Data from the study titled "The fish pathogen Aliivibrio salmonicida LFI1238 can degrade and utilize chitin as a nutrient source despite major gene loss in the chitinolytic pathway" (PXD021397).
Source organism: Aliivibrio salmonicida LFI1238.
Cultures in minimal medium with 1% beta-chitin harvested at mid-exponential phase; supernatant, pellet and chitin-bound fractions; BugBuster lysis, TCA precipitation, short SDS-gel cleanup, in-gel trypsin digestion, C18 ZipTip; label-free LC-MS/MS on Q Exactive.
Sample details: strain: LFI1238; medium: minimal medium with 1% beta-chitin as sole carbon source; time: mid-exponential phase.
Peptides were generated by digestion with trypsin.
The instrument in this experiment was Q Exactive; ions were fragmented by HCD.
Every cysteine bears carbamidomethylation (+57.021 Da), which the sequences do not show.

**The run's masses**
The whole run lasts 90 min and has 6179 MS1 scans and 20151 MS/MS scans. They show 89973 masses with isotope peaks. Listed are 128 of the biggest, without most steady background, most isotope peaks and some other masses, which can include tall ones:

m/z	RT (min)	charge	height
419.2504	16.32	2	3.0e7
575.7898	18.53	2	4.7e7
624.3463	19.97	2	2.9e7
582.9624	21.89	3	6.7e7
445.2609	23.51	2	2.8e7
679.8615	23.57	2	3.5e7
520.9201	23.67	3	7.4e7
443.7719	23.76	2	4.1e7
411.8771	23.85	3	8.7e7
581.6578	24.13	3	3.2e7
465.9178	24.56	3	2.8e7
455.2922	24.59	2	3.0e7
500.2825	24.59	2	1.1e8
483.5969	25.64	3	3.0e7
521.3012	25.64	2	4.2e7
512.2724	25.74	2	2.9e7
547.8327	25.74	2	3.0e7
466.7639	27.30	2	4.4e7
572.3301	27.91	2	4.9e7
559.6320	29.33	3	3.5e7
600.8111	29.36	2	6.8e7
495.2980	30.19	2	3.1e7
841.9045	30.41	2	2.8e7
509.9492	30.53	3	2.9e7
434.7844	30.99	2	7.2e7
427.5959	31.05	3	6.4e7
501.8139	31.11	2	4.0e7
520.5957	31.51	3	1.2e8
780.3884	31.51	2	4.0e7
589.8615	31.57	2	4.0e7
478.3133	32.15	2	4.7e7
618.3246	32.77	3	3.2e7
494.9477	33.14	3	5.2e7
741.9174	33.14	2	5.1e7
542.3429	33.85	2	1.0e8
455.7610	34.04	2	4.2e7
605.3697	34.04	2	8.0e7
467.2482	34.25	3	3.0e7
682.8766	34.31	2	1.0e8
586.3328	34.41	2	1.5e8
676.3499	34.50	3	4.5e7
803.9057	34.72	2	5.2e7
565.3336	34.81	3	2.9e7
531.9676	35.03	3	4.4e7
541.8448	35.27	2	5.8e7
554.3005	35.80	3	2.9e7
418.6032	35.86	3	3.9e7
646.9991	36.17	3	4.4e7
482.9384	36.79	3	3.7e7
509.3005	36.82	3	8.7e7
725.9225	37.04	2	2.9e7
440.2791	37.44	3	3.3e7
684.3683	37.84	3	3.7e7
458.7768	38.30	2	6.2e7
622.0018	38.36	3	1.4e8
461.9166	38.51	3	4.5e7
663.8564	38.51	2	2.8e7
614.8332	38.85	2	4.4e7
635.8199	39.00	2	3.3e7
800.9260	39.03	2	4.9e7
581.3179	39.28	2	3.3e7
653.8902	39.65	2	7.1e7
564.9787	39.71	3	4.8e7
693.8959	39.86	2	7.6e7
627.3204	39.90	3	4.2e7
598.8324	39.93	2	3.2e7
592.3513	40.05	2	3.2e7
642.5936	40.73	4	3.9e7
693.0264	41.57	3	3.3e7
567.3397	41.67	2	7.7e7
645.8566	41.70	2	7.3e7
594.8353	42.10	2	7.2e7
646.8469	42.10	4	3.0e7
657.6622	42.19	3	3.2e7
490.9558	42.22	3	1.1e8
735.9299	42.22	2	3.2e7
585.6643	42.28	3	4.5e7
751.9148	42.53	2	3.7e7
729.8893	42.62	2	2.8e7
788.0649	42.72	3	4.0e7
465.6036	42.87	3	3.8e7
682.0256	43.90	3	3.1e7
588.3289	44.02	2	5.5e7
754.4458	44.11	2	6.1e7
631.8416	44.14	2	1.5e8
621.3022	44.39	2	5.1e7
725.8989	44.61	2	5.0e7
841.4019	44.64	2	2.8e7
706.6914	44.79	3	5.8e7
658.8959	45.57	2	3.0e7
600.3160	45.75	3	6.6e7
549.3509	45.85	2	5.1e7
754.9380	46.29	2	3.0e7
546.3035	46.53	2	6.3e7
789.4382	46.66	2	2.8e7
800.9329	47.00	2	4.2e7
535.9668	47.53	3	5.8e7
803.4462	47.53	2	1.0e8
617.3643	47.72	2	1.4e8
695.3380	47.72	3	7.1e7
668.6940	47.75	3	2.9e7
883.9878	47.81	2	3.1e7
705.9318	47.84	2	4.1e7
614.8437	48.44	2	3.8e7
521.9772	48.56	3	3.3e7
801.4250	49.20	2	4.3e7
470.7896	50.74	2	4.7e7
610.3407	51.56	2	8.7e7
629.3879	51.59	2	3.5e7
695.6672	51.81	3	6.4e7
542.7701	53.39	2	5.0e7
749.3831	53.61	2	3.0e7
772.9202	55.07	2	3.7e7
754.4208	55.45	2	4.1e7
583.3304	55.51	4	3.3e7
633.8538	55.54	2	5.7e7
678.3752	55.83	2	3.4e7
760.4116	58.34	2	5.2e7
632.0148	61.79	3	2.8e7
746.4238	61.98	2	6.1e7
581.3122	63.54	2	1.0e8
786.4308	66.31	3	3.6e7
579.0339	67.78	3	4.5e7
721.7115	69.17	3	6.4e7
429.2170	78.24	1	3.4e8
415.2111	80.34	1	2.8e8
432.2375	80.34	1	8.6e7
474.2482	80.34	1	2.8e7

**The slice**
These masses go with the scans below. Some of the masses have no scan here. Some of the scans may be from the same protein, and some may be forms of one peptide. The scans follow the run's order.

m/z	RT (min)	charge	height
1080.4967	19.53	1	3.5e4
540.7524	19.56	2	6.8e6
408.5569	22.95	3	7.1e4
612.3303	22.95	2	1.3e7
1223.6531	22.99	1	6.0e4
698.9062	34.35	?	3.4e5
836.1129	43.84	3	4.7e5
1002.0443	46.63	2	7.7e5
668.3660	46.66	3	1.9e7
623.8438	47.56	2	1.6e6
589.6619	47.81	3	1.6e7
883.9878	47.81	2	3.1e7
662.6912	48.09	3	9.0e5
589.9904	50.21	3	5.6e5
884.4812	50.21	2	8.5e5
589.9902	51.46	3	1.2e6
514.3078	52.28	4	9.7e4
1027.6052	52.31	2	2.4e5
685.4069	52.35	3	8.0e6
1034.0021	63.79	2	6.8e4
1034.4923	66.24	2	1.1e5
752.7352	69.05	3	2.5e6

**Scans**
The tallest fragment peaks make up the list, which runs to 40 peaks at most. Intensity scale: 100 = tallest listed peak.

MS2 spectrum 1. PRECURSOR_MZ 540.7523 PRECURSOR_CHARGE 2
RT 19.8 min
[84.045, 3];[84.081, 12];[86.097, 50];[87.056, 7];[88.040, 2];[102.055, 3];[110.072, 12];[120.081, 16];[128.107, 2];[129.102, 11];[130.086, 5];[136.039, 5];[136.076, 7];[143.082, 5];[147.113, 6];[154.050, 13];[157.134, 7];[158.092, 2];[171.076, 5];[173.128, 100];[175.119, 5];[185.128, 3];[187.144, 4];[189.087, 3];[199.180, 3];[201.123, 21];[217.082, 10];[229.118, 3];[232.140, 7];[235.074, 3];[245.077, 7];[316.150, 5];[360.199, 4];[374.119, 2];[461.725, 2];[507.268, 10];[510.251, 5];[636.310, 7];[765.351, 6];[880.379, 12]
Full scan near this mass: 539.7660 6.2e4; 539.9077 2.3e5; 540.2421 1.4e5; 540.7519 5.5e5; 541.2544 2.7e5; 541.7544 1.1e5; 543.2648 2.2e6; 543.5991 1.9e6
Annotation:
175.119  y1 +R
232.140  y2 +G
360.199  y3 +Q
507.268  y4 +F
636.310  y5 +E
765.351  y6 +E
880.379  y7 +D
201.123  b2 +SL
316.150  b3 +D
158.092  y1-NH3
173.128  a2
217.082  int. DE-CO
229.118  int. LD
245.077  int. DE
374.119  int. DEE
84.045  imm(E-H2O)
86.097  imm(L/I)
88.040  imm(D)
102.055  imm(E)
120.081  imm(F)
Likeliest peptide: SLDEEFQGR - confident, 99%
From: Alanine dehydrogenase (aladh, B6ENN0)

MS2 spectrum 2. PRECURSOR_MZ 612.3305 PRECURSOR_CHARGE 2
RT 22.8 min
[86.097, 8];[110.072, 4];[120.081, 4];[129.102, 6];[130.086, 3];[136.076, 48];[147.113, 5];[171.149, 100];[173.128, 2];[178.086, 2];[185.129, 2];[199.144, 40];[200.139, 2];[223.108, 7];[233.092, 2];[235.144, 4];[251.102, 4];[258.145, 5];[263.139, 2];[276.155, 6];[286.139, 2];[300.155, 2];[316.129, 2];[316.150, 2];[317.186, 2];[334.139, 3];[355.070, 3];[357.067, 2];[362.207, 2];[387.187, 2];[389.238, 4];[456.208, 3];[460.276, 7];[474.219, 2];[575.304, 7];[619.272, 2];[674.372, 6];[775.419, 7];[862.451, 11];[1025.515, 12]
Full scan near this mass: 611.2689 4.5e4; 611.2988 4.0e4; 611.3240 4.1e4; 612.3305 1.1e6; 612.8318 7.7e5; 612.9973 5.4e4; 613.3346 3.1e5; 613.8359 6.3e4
Annotation:
147.113  y1 +K
276.155  y2 +E
389.238  y3 +I
460.276  y4 +A
575.304  y5 +D
674.372  y6 +V
775.419  y7 +T
862.451  y8 +S
1025.515  y9 +Y
199.144  b2 +VV
362.207  b3 +Y
129.102  y1-H2O
130.086  y1-NH3
258.145  y2-H2O
171.149  a2
185.129  int. AI
223.108  int. YS-CO
233.092  int. YS-H2O
235.144  int. VY-CO
251.102  int. YS
263.139  int. VY
286.139  int. VDA
300.155  int. DAI
316.150  int. TVD
387.187  int. TVDA
86.097  imm(L/I)
136.076  imm(Y)
Likeliest peptide: VVYSTVDAIEK - confident, 99%
From: Alanine dehydrogenase (aladh, B6ENN0)

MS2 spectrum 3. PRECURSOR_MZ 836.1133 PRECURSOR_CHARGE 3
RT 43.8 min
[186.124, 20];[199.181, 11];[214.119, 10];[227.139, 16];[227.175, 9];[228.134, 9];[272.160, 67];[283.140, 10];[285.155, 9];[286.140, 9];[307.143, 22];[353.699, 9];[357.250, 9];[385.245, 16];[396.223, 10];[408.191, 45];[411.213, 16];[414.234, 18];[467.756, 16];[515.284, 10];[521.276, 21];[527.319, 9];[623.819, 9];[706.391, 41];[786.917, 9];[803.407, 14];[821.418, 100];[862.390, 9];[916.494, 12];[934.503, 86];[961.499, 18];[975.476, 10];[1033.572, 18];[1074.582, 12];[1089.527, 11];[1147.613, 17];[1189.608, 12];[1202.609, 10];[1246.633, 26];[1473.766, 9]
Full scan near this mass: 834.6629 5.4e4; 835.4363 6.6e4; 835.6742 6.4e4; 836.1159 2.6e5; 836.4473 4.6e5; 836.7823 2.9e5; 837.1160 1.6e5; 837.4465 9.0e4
Annotation:
307.143  y2 +CK
408.191  y3 +T
521.276  y4 +I
706.391  y6 +GK
353.699  y6++
821.418  y7 +N(deam)
411.213  y7++
934.503  y8 +I
467.756  y8++
1033.572  y9 +V
1147.613  y10 +N
272.160  b3 +SAL
385.245  b4 +L
961.499  b9
1074.582  b10 +L
1189.608  b11 +D
1246.633  b12 +G
623.819  b12++
1473.766  b14 +LN
786.917  b15++ +V
803.407  y7-H2O
916.494  y8-H2O
357.250  a4
186.124  int. KG
199.181  int. LL-CO
214.119  int. NV
227.175  int. LL
228.134  int. LN
285.155  int. GLN
286.140  int. LDG
414.234  int. IN(deam)GK
Likeliest peptide: SALLEDKGFLDGLNVIN(deam)GKITCK - confident, 99%
From: Alanine dehydrogenase (aladh, B6ENN0)

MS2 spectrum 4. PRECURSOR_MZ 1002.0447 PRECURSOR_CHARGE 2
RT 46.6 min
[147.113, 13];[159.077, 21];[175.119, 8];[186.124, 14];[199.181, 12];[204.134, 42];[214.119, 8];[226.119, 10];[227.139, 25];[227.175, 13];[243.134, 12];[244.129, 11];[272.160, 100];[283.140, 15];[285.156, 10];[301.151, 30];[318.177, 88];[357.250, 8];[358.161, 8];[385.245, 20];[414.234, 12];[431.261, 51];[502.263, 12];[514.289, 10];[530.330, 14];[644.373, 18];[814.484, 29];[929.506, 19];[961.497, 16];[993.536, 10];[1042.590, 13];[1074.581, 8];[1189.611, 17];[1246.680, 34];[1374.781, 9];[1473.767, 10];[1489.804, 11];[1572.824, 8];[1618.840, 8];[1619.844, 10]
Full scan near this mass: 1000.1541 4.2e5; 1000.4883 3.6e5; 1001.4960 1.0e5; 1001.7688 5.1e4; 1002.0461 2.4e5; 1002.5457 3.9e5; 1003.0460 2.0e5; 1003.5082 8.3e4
Against scan 3, this peptide measures about 503.24 Da lighter. Shared peaks include that scan's b3, b4, b9, b10, b11 and b14. Shifted by that mass: scan 3's y7 to 318.177 (y3 here), y8 to 431.261 (y4 here), y9 to 530.330 (y5 here), y10 to 644.373 (y6 here).
Annotation:
147.113  y1 +K
204.134  y2 +G
318.177  y3 +N
431.261  y4 +I
530.330  y5 +V
644.373  y6 +N
814.484  y8 +GL
929.506  y9 +D
1042.590  y10 +L
1246.680  y12 +GF
1374.781  y13 +K
1489.804  y14 +D
1618.840  y15 +E
159.077  b2 +SA
272.160  b3 +L
385.245  b4 +L
514.289  b5 +E
961.497  b9
1074.581  b10 +L
1189.611  b11 +D
1473.767  b14 +GLN
1572.824  b15 +V
186.124  y2-H2O
301.151  y3-NH3
414.234  y4-NH3
357.250  a4
993.536  p-NH3++
199.181  int. LL-CO
214.119  int. NV
227.175  int. LL
243.134  int. LE
244.129  int. DK
285.156  int. GLN
358.161  int. LED
1619.844  y15 iso1
Likeliest peptide: SALLEDKGFLDGLNVINGK - confident, 99%
From: Alanine dehydrogenase (aladh, B6ENN0)

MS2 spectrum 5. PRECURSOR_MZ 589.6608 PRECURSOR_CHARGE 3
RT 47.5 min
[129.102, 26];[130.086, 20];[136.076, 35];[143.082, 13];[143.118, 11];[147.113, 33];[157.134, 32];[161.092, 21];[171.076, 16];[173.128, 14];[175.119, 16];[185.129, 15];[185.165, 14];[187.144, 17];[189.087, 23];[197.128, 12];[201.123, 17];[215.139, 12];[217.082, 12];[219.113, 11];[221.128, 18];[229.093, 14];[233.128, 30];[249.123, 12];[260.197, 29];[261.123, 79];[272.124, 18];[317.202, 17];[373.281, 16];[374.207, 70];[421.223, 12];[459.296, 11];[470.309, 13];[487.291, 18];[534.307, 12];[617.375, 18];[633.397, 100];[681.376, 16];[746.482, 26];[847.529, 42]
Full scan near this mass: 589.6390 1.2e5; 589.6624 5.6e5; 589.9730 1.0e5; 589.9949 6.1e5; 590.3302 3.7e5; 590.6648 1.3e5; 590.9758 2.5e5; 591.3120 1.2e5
Annotation:
147.113  y1 +K
260.197  y2 +I
373.281  y3 +I
187.144  y3++
633.397  y5 +PY
317.202  y5++
746.482  y6 +L
847.529  y7 +T
189.087  b2 +TS
129.102  y1-H2O
130.086  y1-NH3
171.076  b2-H2O
272.124  b3-H2O
161.092  a2
157.134  int. AL-CO
185.129  int. AL
197.128  int. TL-H2O
215.139  int. TL
219.113  int. FA
221.128  int. TF-CO
229.093  int. NN
233.128  int. PY-CO
249.123  int. TF
261.123  int. PY
374.207  int. LPY
487.291  int. LPYI
136.076  imm(Y)
Likeliest peptide: TSTFALNNATLPYIIK - fairly confident, 90%
From: Alanine dehydrogenase (aladh, B6ENN0)

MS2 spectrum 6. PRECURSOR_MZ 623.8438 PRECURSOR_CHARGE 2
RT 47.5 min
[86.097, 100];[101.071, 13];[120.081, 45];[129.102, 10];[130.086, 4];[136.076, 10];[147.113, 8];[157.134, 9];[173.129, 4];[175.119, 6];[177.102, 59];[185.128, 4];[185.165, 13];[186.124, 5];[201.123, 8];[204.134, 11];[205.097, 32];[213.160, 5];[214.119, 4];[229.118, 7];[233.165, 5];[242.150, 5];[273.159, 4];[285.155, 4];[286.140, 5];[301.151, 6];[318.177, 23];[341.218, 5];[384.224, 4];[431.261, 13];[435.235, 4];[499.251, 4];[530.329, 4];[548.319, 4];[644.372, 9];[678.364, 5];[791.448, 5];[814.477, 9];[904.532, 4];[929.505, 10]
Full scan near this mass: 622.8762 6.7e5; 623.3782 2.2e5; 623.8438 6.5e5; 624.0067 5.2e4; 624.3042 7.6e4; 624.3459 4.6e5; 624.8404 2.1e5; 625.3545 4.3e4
Compared with scan 4, the neutral mass is about 756.40 Da lighter. The peaks in common include scan 4's y1, y2, y4, y5, y6 and y8. Shifted by that mass: that scan's b9 to 205.097 (b2 here), b10 to 318.177 (b3 here).
Annotation:
147.113  y1 +K
204.134  y2 +G
431.261  y4 +IN
530.329  y5 +V
644.372  y6 +N
814.477  y8 +GL
205.097  b2 +GF
318.177  b3 +L
929.505  b9
129.102  y1-H2O
130.086  y1-NH3
186.124  y2-H2O
301.151  y3-NH3
177.102  a2
185.165  int. VI-CO
201.123  int. LD-CO
213.160  int. VI
214.119  int. NV
229.118  int. LD
285.155  int. GLN
286.140  int. LDG
384.224  int. GLNV
86.097  imm(L/I)
120.081  imm(F)
Likeliest peptide: GFLDGLNVINGK - confident, 99%
From: Alanine dehydrogenase (aladh, B6ENN0)

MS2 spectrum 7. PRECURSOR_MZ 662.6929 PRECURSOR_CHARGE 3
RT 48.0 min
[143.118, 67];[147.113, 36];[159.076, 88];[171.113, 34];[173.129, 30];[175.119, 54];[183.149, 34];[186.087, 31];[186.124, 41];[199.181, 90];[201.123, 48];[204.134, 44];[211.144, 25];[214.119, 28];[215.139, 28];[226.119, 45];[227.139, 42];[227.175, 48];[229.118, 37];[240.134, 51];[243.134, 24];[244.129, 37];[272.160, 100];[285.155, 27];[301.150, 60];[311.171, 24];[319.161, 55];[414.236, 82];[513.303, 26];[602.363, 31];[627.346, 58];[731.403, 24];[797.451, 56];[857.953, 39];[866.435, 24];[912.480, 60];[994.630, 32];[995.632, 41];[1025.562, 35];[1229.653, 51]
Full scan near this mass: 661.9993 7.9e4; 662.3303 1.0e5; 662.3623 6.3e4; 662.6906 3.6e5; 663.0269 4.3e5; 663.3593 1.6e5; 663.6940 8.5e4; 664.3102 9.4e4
Compared with scan 4, this peptide measures about 17.02 Da lighter. The peaks in common include scan 4's b2, b3, y1 and y2. Moved by the same mass: that scan's y3 to 301.150, y4 to 414.236, y5 to 513.303, y6 to 627.346, y8 to 797.451.
Annotation:
147.113  y1 +K
204.134  y2 +G
301.150  y3 +N(-nh3)
414.236  y4 +I
513.303  y5 +V
627.346  y6 +N
797.451  y8 +GL
912.480  y9 +D
1025.562  y10 +L
1229.653  y12 +GF
857.953  y16++
159.076  b2 +SA
272.160  b3 +L
186.124  y2-H2O
143.118  int. GL-CO
171.113  int. GL
199.181  int. LL-CO
201.123  int. LD-CO
214.119  int. NV
215.139  int. LE-CO
227.175  int. LL
229.118  int. LD
243.134  int. LE
244.129  int. DK
285.155  int. GLN
Likeliest peptide: SALLEDKGFLDGLNVIN(-nh3)GK - leaning, 75%
From: Alanine dehydrogenase (aladh, B6ENN0), if the peptide is right

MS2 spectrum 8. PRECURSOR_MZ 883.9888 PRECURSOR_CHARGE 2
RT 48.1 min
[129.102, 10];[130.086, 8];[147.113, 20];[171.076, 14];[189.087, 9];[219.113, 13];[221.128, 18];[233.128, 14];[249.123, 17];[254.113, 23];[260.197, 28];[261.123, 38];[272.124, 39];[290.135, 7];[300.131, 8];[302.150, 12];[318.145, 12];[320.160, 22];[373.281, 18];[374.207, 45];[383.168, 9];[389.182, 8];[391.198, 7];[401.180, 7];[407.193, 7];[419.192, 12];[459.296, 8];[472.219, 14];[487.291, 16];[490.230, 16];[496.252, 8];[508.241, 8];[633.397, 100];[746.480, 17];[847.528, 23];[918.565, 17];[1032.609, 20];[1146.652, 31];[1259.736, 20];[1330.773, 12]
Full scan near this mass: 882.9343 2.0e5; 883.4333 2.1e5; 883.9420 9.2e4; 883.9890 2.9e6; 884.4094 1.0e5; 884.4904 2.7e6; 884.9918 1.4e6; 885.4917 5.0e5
The same neutral mass as scan 5, at another charge. Shared peaks include scan 5's b2, y1, y2, y3, y5, y6 and y7.
Annotation:
147.113  y1 +K
260.197  y2 +I
373.281  y3 +I
633.397  y5 +PY
746.480  y6 +L
847.528  y7 +T
918.565  y8 +A
1032.609  y9 +N
1146.652  y10 +N
1259.736  y11 +L
1330.773  y12 +A
189.087  b2 +TS
290.135  b3 +T
508.241  b5 +FA
129.102  y1-H2O
130.086  y1-NH3
171.076  b2-H2O
272.124  b3-H2O
419.192  b4-H2O
490.230  b5-H2O
219.113  int. FA
221.128  int. TF-CO
233.128  int. PY-CO
249.123  int. TF
261.123  int. PY
300.131  int. NNA
302.150  int. TFA-H2O
320.160  int. TFA
374.207  int. LPY
401.180  int. NNAT
407.193  int. STFA
487.291  int. LPYI
Likeliest peptide: TSTFALNNATLPYIIK - confident, 99%
From: Alanine dehydrogenase (aladh, B6ENN0)

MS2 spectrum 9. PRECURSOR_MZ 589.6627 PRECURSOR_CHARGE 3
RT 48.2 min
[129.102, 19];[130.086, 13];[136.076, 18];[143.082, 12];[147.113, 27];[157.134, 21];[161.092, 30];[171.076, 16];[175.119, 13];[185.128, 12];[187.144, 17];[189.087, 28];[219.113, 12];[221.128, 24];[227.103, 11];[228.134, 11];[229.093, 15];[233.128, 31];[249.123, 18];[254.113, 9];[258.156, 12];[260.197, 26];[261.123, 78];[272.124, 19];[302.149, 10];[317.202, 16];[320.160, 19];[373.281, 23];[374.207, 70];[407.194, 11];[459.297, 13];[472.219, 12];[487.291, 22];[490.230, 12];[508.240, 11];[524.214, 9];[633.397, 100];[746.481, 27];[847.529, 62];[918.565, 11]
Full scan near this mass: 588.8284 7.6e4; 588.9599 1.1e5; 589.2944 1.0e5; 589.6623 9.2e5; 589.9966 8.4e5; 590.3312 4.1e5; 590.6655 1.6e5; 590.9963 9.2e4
Same neutral mass as scan 8, at another charge and at about the same time. Shared peaks include scan 8's b5, y1, y2, y3, y5, y6, y7 and y8.
Annotation:
147.113  y1 +K
260.197  y2 +I
373.281  y3 +I
187.144  y3++
633.397  y5 +PY
317.202  y5++
746.481  y6 +L
847.529  y7 +T
918.565  y8 +A
189.087  b2 +TS
508.240  b5 +TFA
129.102  y1-H2O
130.086  y1-NH3
171.076  b2-H2O
272.124  b3-H2O
490.230  b5-H2O
161.092  a2
157.134  int. AL-CO
185.128  int. AL
219.113  int. FA
221.128  int. TF-CO
228.134  int. LN
229.093  int. NN
233.128  int. PY-CO
249.123  int. TF
261.123  int. PY
302.149  int. TFA-H2O
320.160  int. TFA
374.207  int. LPY
407.194  int. STFA
487.291  int. LPYI
136.076  imm(Y)
Likeliest peptide: TSTFALNNATLPYIIK - confident, 99%
From: Alanine dehydrogenase (aladh, B6ENN0)

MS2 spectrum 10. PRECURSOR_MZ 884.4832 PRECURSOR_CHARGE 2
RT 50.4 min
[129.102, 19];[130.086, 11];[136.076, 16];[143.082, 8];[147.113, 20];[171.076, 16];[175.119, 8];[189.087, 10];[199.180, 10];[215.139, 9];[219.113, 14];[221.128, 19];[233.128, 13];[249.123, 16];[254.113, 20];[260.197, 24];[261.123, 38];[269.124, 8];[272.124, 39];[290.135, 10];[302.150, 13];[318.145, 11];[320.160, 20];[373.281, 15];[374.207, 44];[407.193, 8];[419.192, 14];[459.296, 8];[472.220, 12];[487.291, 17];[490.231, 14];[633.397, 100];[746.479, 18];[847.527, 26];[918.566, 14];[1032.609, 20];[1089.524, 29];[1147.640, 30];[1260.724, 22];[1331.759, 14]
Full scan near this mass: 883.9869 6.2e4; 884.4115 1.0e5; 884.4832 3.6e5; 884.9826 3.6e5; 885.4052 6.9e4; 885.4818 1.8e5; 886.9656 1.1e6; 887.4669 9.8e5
Compared with scan 9, the neutral mass is about 0.99 Da heavier. Shared peaks include that scan's b2, y1, y2, y3, y5, y6, y7 and y8.
Annotation:
147.113  y1 +K
260.197  y2 +I
373.281  y3 +I
633.397  y5 +PY
746.479  y6 +L
847.527  y7 +T
918.566  y8 +A
1032.609  y9 +N
1147.640  y10 +N(deam)
1260.724  y11 +L
1331.759  y12 +A
189.087  b2 +TS
290.135  b3 +T
129.102  y1-H2O
130.086  y1-NH3
171.076  b2-H2O
272.124  b3-H2O
419.192  b4-H2O
490.231  b5-H2O
215.139  int. TL
219.113  int. FA
221.128  int. TF-CO
233.128  int. PY-CO
249.123  int. TF
261.123  int. PY
302.150  int. TFA-H2O
320.160  int. TFA
374.207  int. LPY
407.193  int. STFA
487.291  int. LPYI
136.076  imm(Y)
Likeliest peptide: TSTFALN(deam)NATLPYIIK - fairly confident, 95%
From: Alanine dehydrogenase (aladh, B6ENN0)

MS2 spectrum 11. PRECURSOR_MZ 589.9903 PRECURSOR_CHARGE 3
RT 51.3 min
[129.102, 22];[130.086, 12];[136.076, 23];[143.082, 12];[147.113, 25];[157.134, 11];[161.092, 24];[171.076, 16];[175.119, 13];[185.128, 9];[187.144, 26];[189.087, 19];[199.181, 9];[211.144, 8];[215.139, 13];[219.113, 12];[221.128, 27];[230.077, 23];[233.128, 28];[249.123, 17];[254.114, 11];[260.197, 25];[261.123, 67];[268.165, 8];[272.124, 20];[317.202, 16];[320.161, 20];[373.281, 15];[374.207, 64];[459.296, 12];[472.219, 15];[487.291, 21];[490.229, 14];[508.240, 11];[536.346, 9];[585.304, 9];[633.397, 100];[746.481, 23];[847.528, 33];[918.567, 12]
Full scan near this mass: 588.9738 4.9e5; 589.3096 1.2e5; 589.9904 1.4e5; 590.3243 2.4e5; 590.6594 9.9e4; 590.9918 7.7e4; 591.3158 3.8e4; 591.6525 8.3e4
Same neutral mass as scan 10, at another charge. Shared peaks include scan 10's b2, y1, y2, y3, y5, y6, y7 and y8.
Annotation:
147.113  y1 +K
260.197  y2 +I
373.281  y3 +I
187.144  y3++
536.346  y4 +Y
633.397  y5 +P
317.202  y5++
746.481  y6 +L
847.528  y7 +T
918.567  y8 +A
189.087  b2 +TS
508.240  b5 +TFA
129.102  y1-H2O
130.086  y1-NH3
171.076  b2-H2O
272.124  b3-H2O
490.229  b5-H2O
161.092  a2
157.134  int. AL-CO
185.128  int. AL
211.144  int. LP
215.139  int. TL
219.113  int. FA
221.128  int. TF-CO
230.077  int. N(deam)N
233.128  int. PY-CO
249.123  int. TF
261.123  int. PY
320.161  int. TFA
374.207  int. LPY
487.291  int. LPYI
136.076  imm(Y)
Likeliest peptide: TSTFALN(deam)NATLPYIIK - tentative, 50%; or TSTFALNN(deam)ATLPYIIK - tentative, 45%
Positional isomers that this scan does not fully resolve.
From: Alanine dehydrogenase (aladh, B6ENN0)

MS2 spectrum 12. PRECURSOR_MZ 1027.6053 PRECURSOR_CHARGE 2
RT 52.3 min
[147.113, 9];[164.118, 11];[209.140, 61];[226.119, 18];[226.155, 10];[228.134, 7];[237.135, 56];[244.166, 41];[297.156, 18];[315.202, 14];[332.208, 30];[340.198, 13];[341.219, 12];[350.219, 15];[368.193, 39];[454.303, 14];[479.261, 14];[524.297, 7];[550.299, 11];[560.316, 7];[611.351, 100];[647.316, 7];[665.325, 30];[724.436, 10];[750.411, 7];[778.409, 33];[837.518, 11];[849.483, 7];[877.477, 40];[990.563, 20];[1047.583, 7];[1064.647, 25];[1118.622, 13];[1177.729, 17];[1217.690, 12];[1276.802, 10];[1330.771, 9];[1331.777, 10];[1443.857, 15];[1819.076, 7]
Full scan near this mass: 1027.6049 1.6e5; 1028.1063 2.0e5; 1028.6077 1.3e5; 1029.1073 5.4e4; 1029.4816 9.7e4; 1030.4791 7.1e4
Annotation:
147.113  y1 +K
244.166  y2 +P
315.202  y3 +A
611.351  y7
724.436  y8 +I
837.518  y9 +L
1064.647  y12 +GAV
1177.729  y13 +I
1276.802  y14 +V
237.135  b2 +HV
350.219  b3 +L
479.261  b4 +E
550.299  b5 +A
665.325  b6 +D
778.409  b7 +L
877.477  b8 +V
990.563  b9 +I
1047.583  b10 +G
524.297  b10++
1118.622  b11 +A
1217.690  b12 +V
1330.771  b13 +L
1443.857  b14 +I
226.155  y2-H2O
332.208  b3-H2O
647.316  b6-H2O
209.140  a2
750.411  a7
849.483  a8
226.119  int. PGA
228.134  int. GAV
297.156  int. PGAA
341.219  int. VIGA
368.193  int. PGAAA
1331.777  b13 iso1
Likeliest peptide: HVLEADLVIGAVLIPGAAAPK - confident, 99%
From: Alanine dehydrogenase (aladh, B6ENN0)

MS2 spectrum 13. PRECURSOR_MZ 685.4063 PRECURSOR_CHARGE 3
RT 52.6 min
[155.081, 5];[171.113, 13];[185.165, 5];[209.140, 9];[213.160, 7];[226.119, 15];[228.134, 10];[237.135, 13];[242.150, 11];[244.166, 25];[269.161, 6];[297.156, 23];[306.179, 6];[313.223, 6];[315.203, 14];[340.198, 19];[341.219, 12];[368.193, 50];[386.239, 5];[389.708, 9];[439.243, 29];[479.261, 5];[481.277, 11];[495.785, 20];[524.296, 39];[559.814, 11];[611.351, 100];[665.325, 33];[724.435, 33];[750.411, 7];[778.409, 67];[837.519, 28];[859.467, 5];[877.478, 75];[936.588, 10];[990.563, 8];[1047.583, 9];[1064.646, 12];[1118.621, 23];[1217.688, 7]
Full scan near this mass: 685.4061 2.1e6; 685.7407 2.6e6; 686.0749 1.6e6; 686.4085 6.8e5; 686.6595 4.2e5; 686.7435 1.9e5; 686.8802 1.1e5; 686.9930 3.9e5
Same neutral mass as scan 12, at another charge and at about the same time. Recurring here: that scan's b11, b12, y2, y3, y7, y8, y9 and y12.
Annotation:
244.166  y2 +PK
315.203  y3 +A
386.239  y4 +A
611.351  y7 +PGA
306.179  y7++
724.435  y8 +I
837.519  y9 +L
936.588  y10 +V
1064.646  y12 +GA
237.135  b2 +HV
479.261  b4 +LE
665.325  b6 +AD
778.409  b7 +L
389.708  b7++
877.478  b8 +V
439.243  b8++
990.563  b9 +I
495.785  b9++
1047.583  b10 +G
524.296  b10++
1118.621  b11 +A
559.814  b11++
1217.688  b12 +V
859.467  b8-H2O
209.140  a2
750.411  a7
155.081  int. PG
171.113  int. IG
185.165  int. VL-CO
213.160  int. VL
226.119  int. PGA
228.134  int. GAV
242.150  int. IGA
297.156  int. PGAA
341.219  int. VIGA
368.193  int. PGAAA
Likeliest peptide: HVLEADLVIGAVLIPGAAAPK - confident, 99%
From: Alanine dehydrogenase (aladh, B6ENN0)

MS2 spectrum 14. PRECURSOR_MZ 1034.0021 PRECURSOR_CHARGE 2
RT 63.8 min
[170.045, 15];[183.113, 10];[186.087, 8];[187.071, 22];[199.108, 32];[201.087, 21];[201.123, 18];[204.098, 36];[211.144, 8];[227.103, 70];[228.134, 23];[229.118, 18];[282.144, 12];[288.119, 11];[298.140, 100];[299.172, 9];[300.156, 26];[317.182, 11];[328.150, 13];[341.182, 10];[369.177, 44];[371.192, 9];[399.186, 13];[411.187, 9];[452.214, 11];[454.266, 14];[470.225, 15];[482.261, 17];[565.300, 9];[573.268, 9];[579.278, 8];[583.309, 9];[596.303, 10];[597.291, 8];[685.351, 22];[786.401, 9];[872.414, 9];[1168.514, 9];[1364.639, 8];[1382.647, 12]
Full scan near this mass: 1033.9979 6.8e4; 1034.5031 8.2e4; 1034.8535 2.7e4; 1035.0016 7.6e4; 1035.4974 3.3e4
Annotation:
204.098  y2 +NA
317.182  y3 +L
685.351  y7
786.401  y8 +T
229.118  b2 +EV
300.156  b3 +A
1168.514  b10
1382.647  b12 +IT
186.087  y2-H2O
187.071  y2-NH3
299.172  y3-H2O
371.192  y4-NH3
282.144  b3-H2O
411.187  b4-H2O
872.414  b8-H2O
1364.639  b12-H2O
201.123  a2
288.119  int. AES
298.140  int. PEA
328.150  int. TPE
369.177  int. PEAA
399.186  int. TPEA
482.261  int. PEAAL
596.303  int. PEAALN
Likeliest peptide: EVAESFNLDYITPEAALNA - fairly confident, 90%
From: Alanine dehydrogenase (aladh, B6ENN0)

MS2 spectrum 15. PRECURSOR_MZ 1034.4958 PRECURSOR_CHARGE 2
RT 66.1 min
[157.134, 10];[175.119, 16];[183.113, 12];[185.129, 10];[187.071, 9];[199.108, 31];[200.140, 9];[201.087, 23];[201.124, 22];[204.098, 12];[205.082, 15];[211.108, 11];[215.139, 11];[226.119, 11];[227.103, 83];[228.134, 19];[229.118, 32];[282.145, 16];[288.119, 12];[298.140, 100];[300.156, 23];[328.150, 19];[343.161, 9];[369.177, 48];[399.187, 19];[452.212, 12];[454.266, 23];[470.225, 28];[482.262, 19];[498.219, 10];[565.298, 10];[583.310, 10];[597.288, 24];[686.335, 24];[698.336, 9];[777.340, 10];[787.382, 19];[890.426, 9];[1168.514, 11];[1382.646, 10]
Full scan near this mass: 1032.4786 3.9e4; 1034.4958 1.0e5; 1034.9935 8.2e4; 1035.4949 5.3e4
Compared with scan 14, this peptide measures about 0.99 Da heavier. Recurring here: scan 14's b2, b3, b10 and b12. Moved by the same mass: scan 14's y2 to 205.082, y7 to 686.335, y8 to 787.382.
Annotation:
205.082  y2 +N(deam)A
686.335  y7
787.382  y8 +T
229.118  b2 +EV
300.156  b3 +A
777.340  b7
890.426  b8 +L
1168.514  b10 +DY
1382.646  b12 +IT
187.071  y2-H2O
211.108  b2-H2O
282.145  b3-H2O
498.219  b5-H2O
201.124  a2
288.119  int. AES
298.140  int. PEA
328.150  int. TPE
343.161  int. NLD
369.177  int. PEAA
399.187  int. TPEA
482.262  int. PEAAL
597.288  int. PEAALN(deam)
Likeliest peptide: EVAESFNLDYITPEAALN(deam)A - leaning, 80%
From: Alanine dehydrogenase (aladh, B6ENN0), if the peptide is right

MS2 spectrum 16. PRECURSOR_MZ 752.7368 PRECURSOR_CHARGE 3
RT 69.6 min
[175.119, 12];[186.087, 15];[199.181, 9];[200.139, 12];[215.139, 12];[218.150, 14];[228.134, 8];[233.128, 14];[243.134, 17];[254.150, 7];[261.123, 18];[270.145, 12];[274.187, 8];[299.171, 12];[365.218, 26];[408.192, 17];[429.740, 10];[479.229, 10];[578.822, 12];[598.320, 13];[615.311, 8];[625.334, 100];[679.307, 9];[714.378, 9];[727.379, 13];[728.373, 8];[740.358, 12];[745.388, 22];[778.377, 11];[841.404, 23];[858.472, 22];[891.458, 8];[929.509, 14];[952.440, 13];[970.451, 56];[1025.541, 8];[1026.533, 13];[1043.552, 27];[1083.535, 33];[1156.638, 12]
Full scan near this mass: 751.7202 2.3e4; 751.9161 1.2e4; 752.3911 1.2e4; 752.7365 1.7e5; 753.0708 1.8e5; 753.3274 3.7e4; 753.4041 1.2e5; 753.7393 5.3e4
Annotation: -
Likeliest peptide: unknown

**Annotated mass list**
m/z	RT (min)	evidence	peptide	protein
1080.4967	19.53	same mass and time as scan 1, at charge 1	SLDEEFQGR	aladh
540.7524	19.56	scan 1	SLDEEFQGR	aladh
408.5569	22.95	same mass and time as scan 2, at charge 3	VVYSTVDAIEK	aladh
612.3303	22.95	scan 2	VVYSTVDAIEK	aladh
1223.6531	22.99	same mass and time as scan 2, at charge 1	VVYSTVDAIEK	aladh
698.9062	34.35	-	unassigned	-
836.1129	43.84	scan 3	SALLEDKGFLDGLNVIN(deam)GKITCK	aladh
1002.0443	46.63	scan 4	SALLEDKGFLDGLNVINGK	aladh
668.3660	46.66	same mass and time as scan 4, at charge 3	SALLEDKGFLDGLNVINGK	aladh
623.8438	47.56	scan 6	GFLDGLNVINGK	aladh
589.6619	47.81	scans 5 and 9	TSTFALNNATLPYIIK	aladh
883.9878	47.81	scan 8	TSTFALNNATLPYIIK	aladh
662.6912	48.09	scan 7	SALLEDKGFLDGLNVIN(-nh3)GK (uncertain)	aladh, if the peptide is right
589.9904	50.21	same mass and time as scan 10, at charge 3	TSTFALN(deam)NATLPYIIK	aladh
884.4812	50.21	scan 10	TSTFALN(deam)NATLPYIIK	aladh
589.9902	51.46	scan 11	TSTFALN(deam)NATLPYIIK (site uncertain)	aladh
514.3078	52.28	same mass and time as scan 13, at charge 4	HVLEADLVIGAVLIPGAAAPK	aladh
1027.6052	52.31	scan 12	HVLEADLVIGAVLIPGAAAPK	aladh
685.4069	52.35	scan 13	HVLEADLVIGAVLIPGAAAPK	aladh
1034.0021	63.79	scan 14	EVAESFNLDYITPEAALNA	aladh
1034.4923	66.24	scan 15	EVAESFNLDYITPEAALN(deam)A (uncertain)	aladh, if the peptide is right
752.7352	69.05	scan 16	unassigned	-

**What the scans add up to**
- Scans 1, 2, 3, 4, 5, 6, 8, 9, 10, 11, 12, 13 and 14: 8 peptides of Alanine dehydrogenase (aladh, B6ENN0). These scans cover residues 206-214, 217-248, 308-323 and 331-372 of its 372 residues. Scans 7 and 15 may belong here too.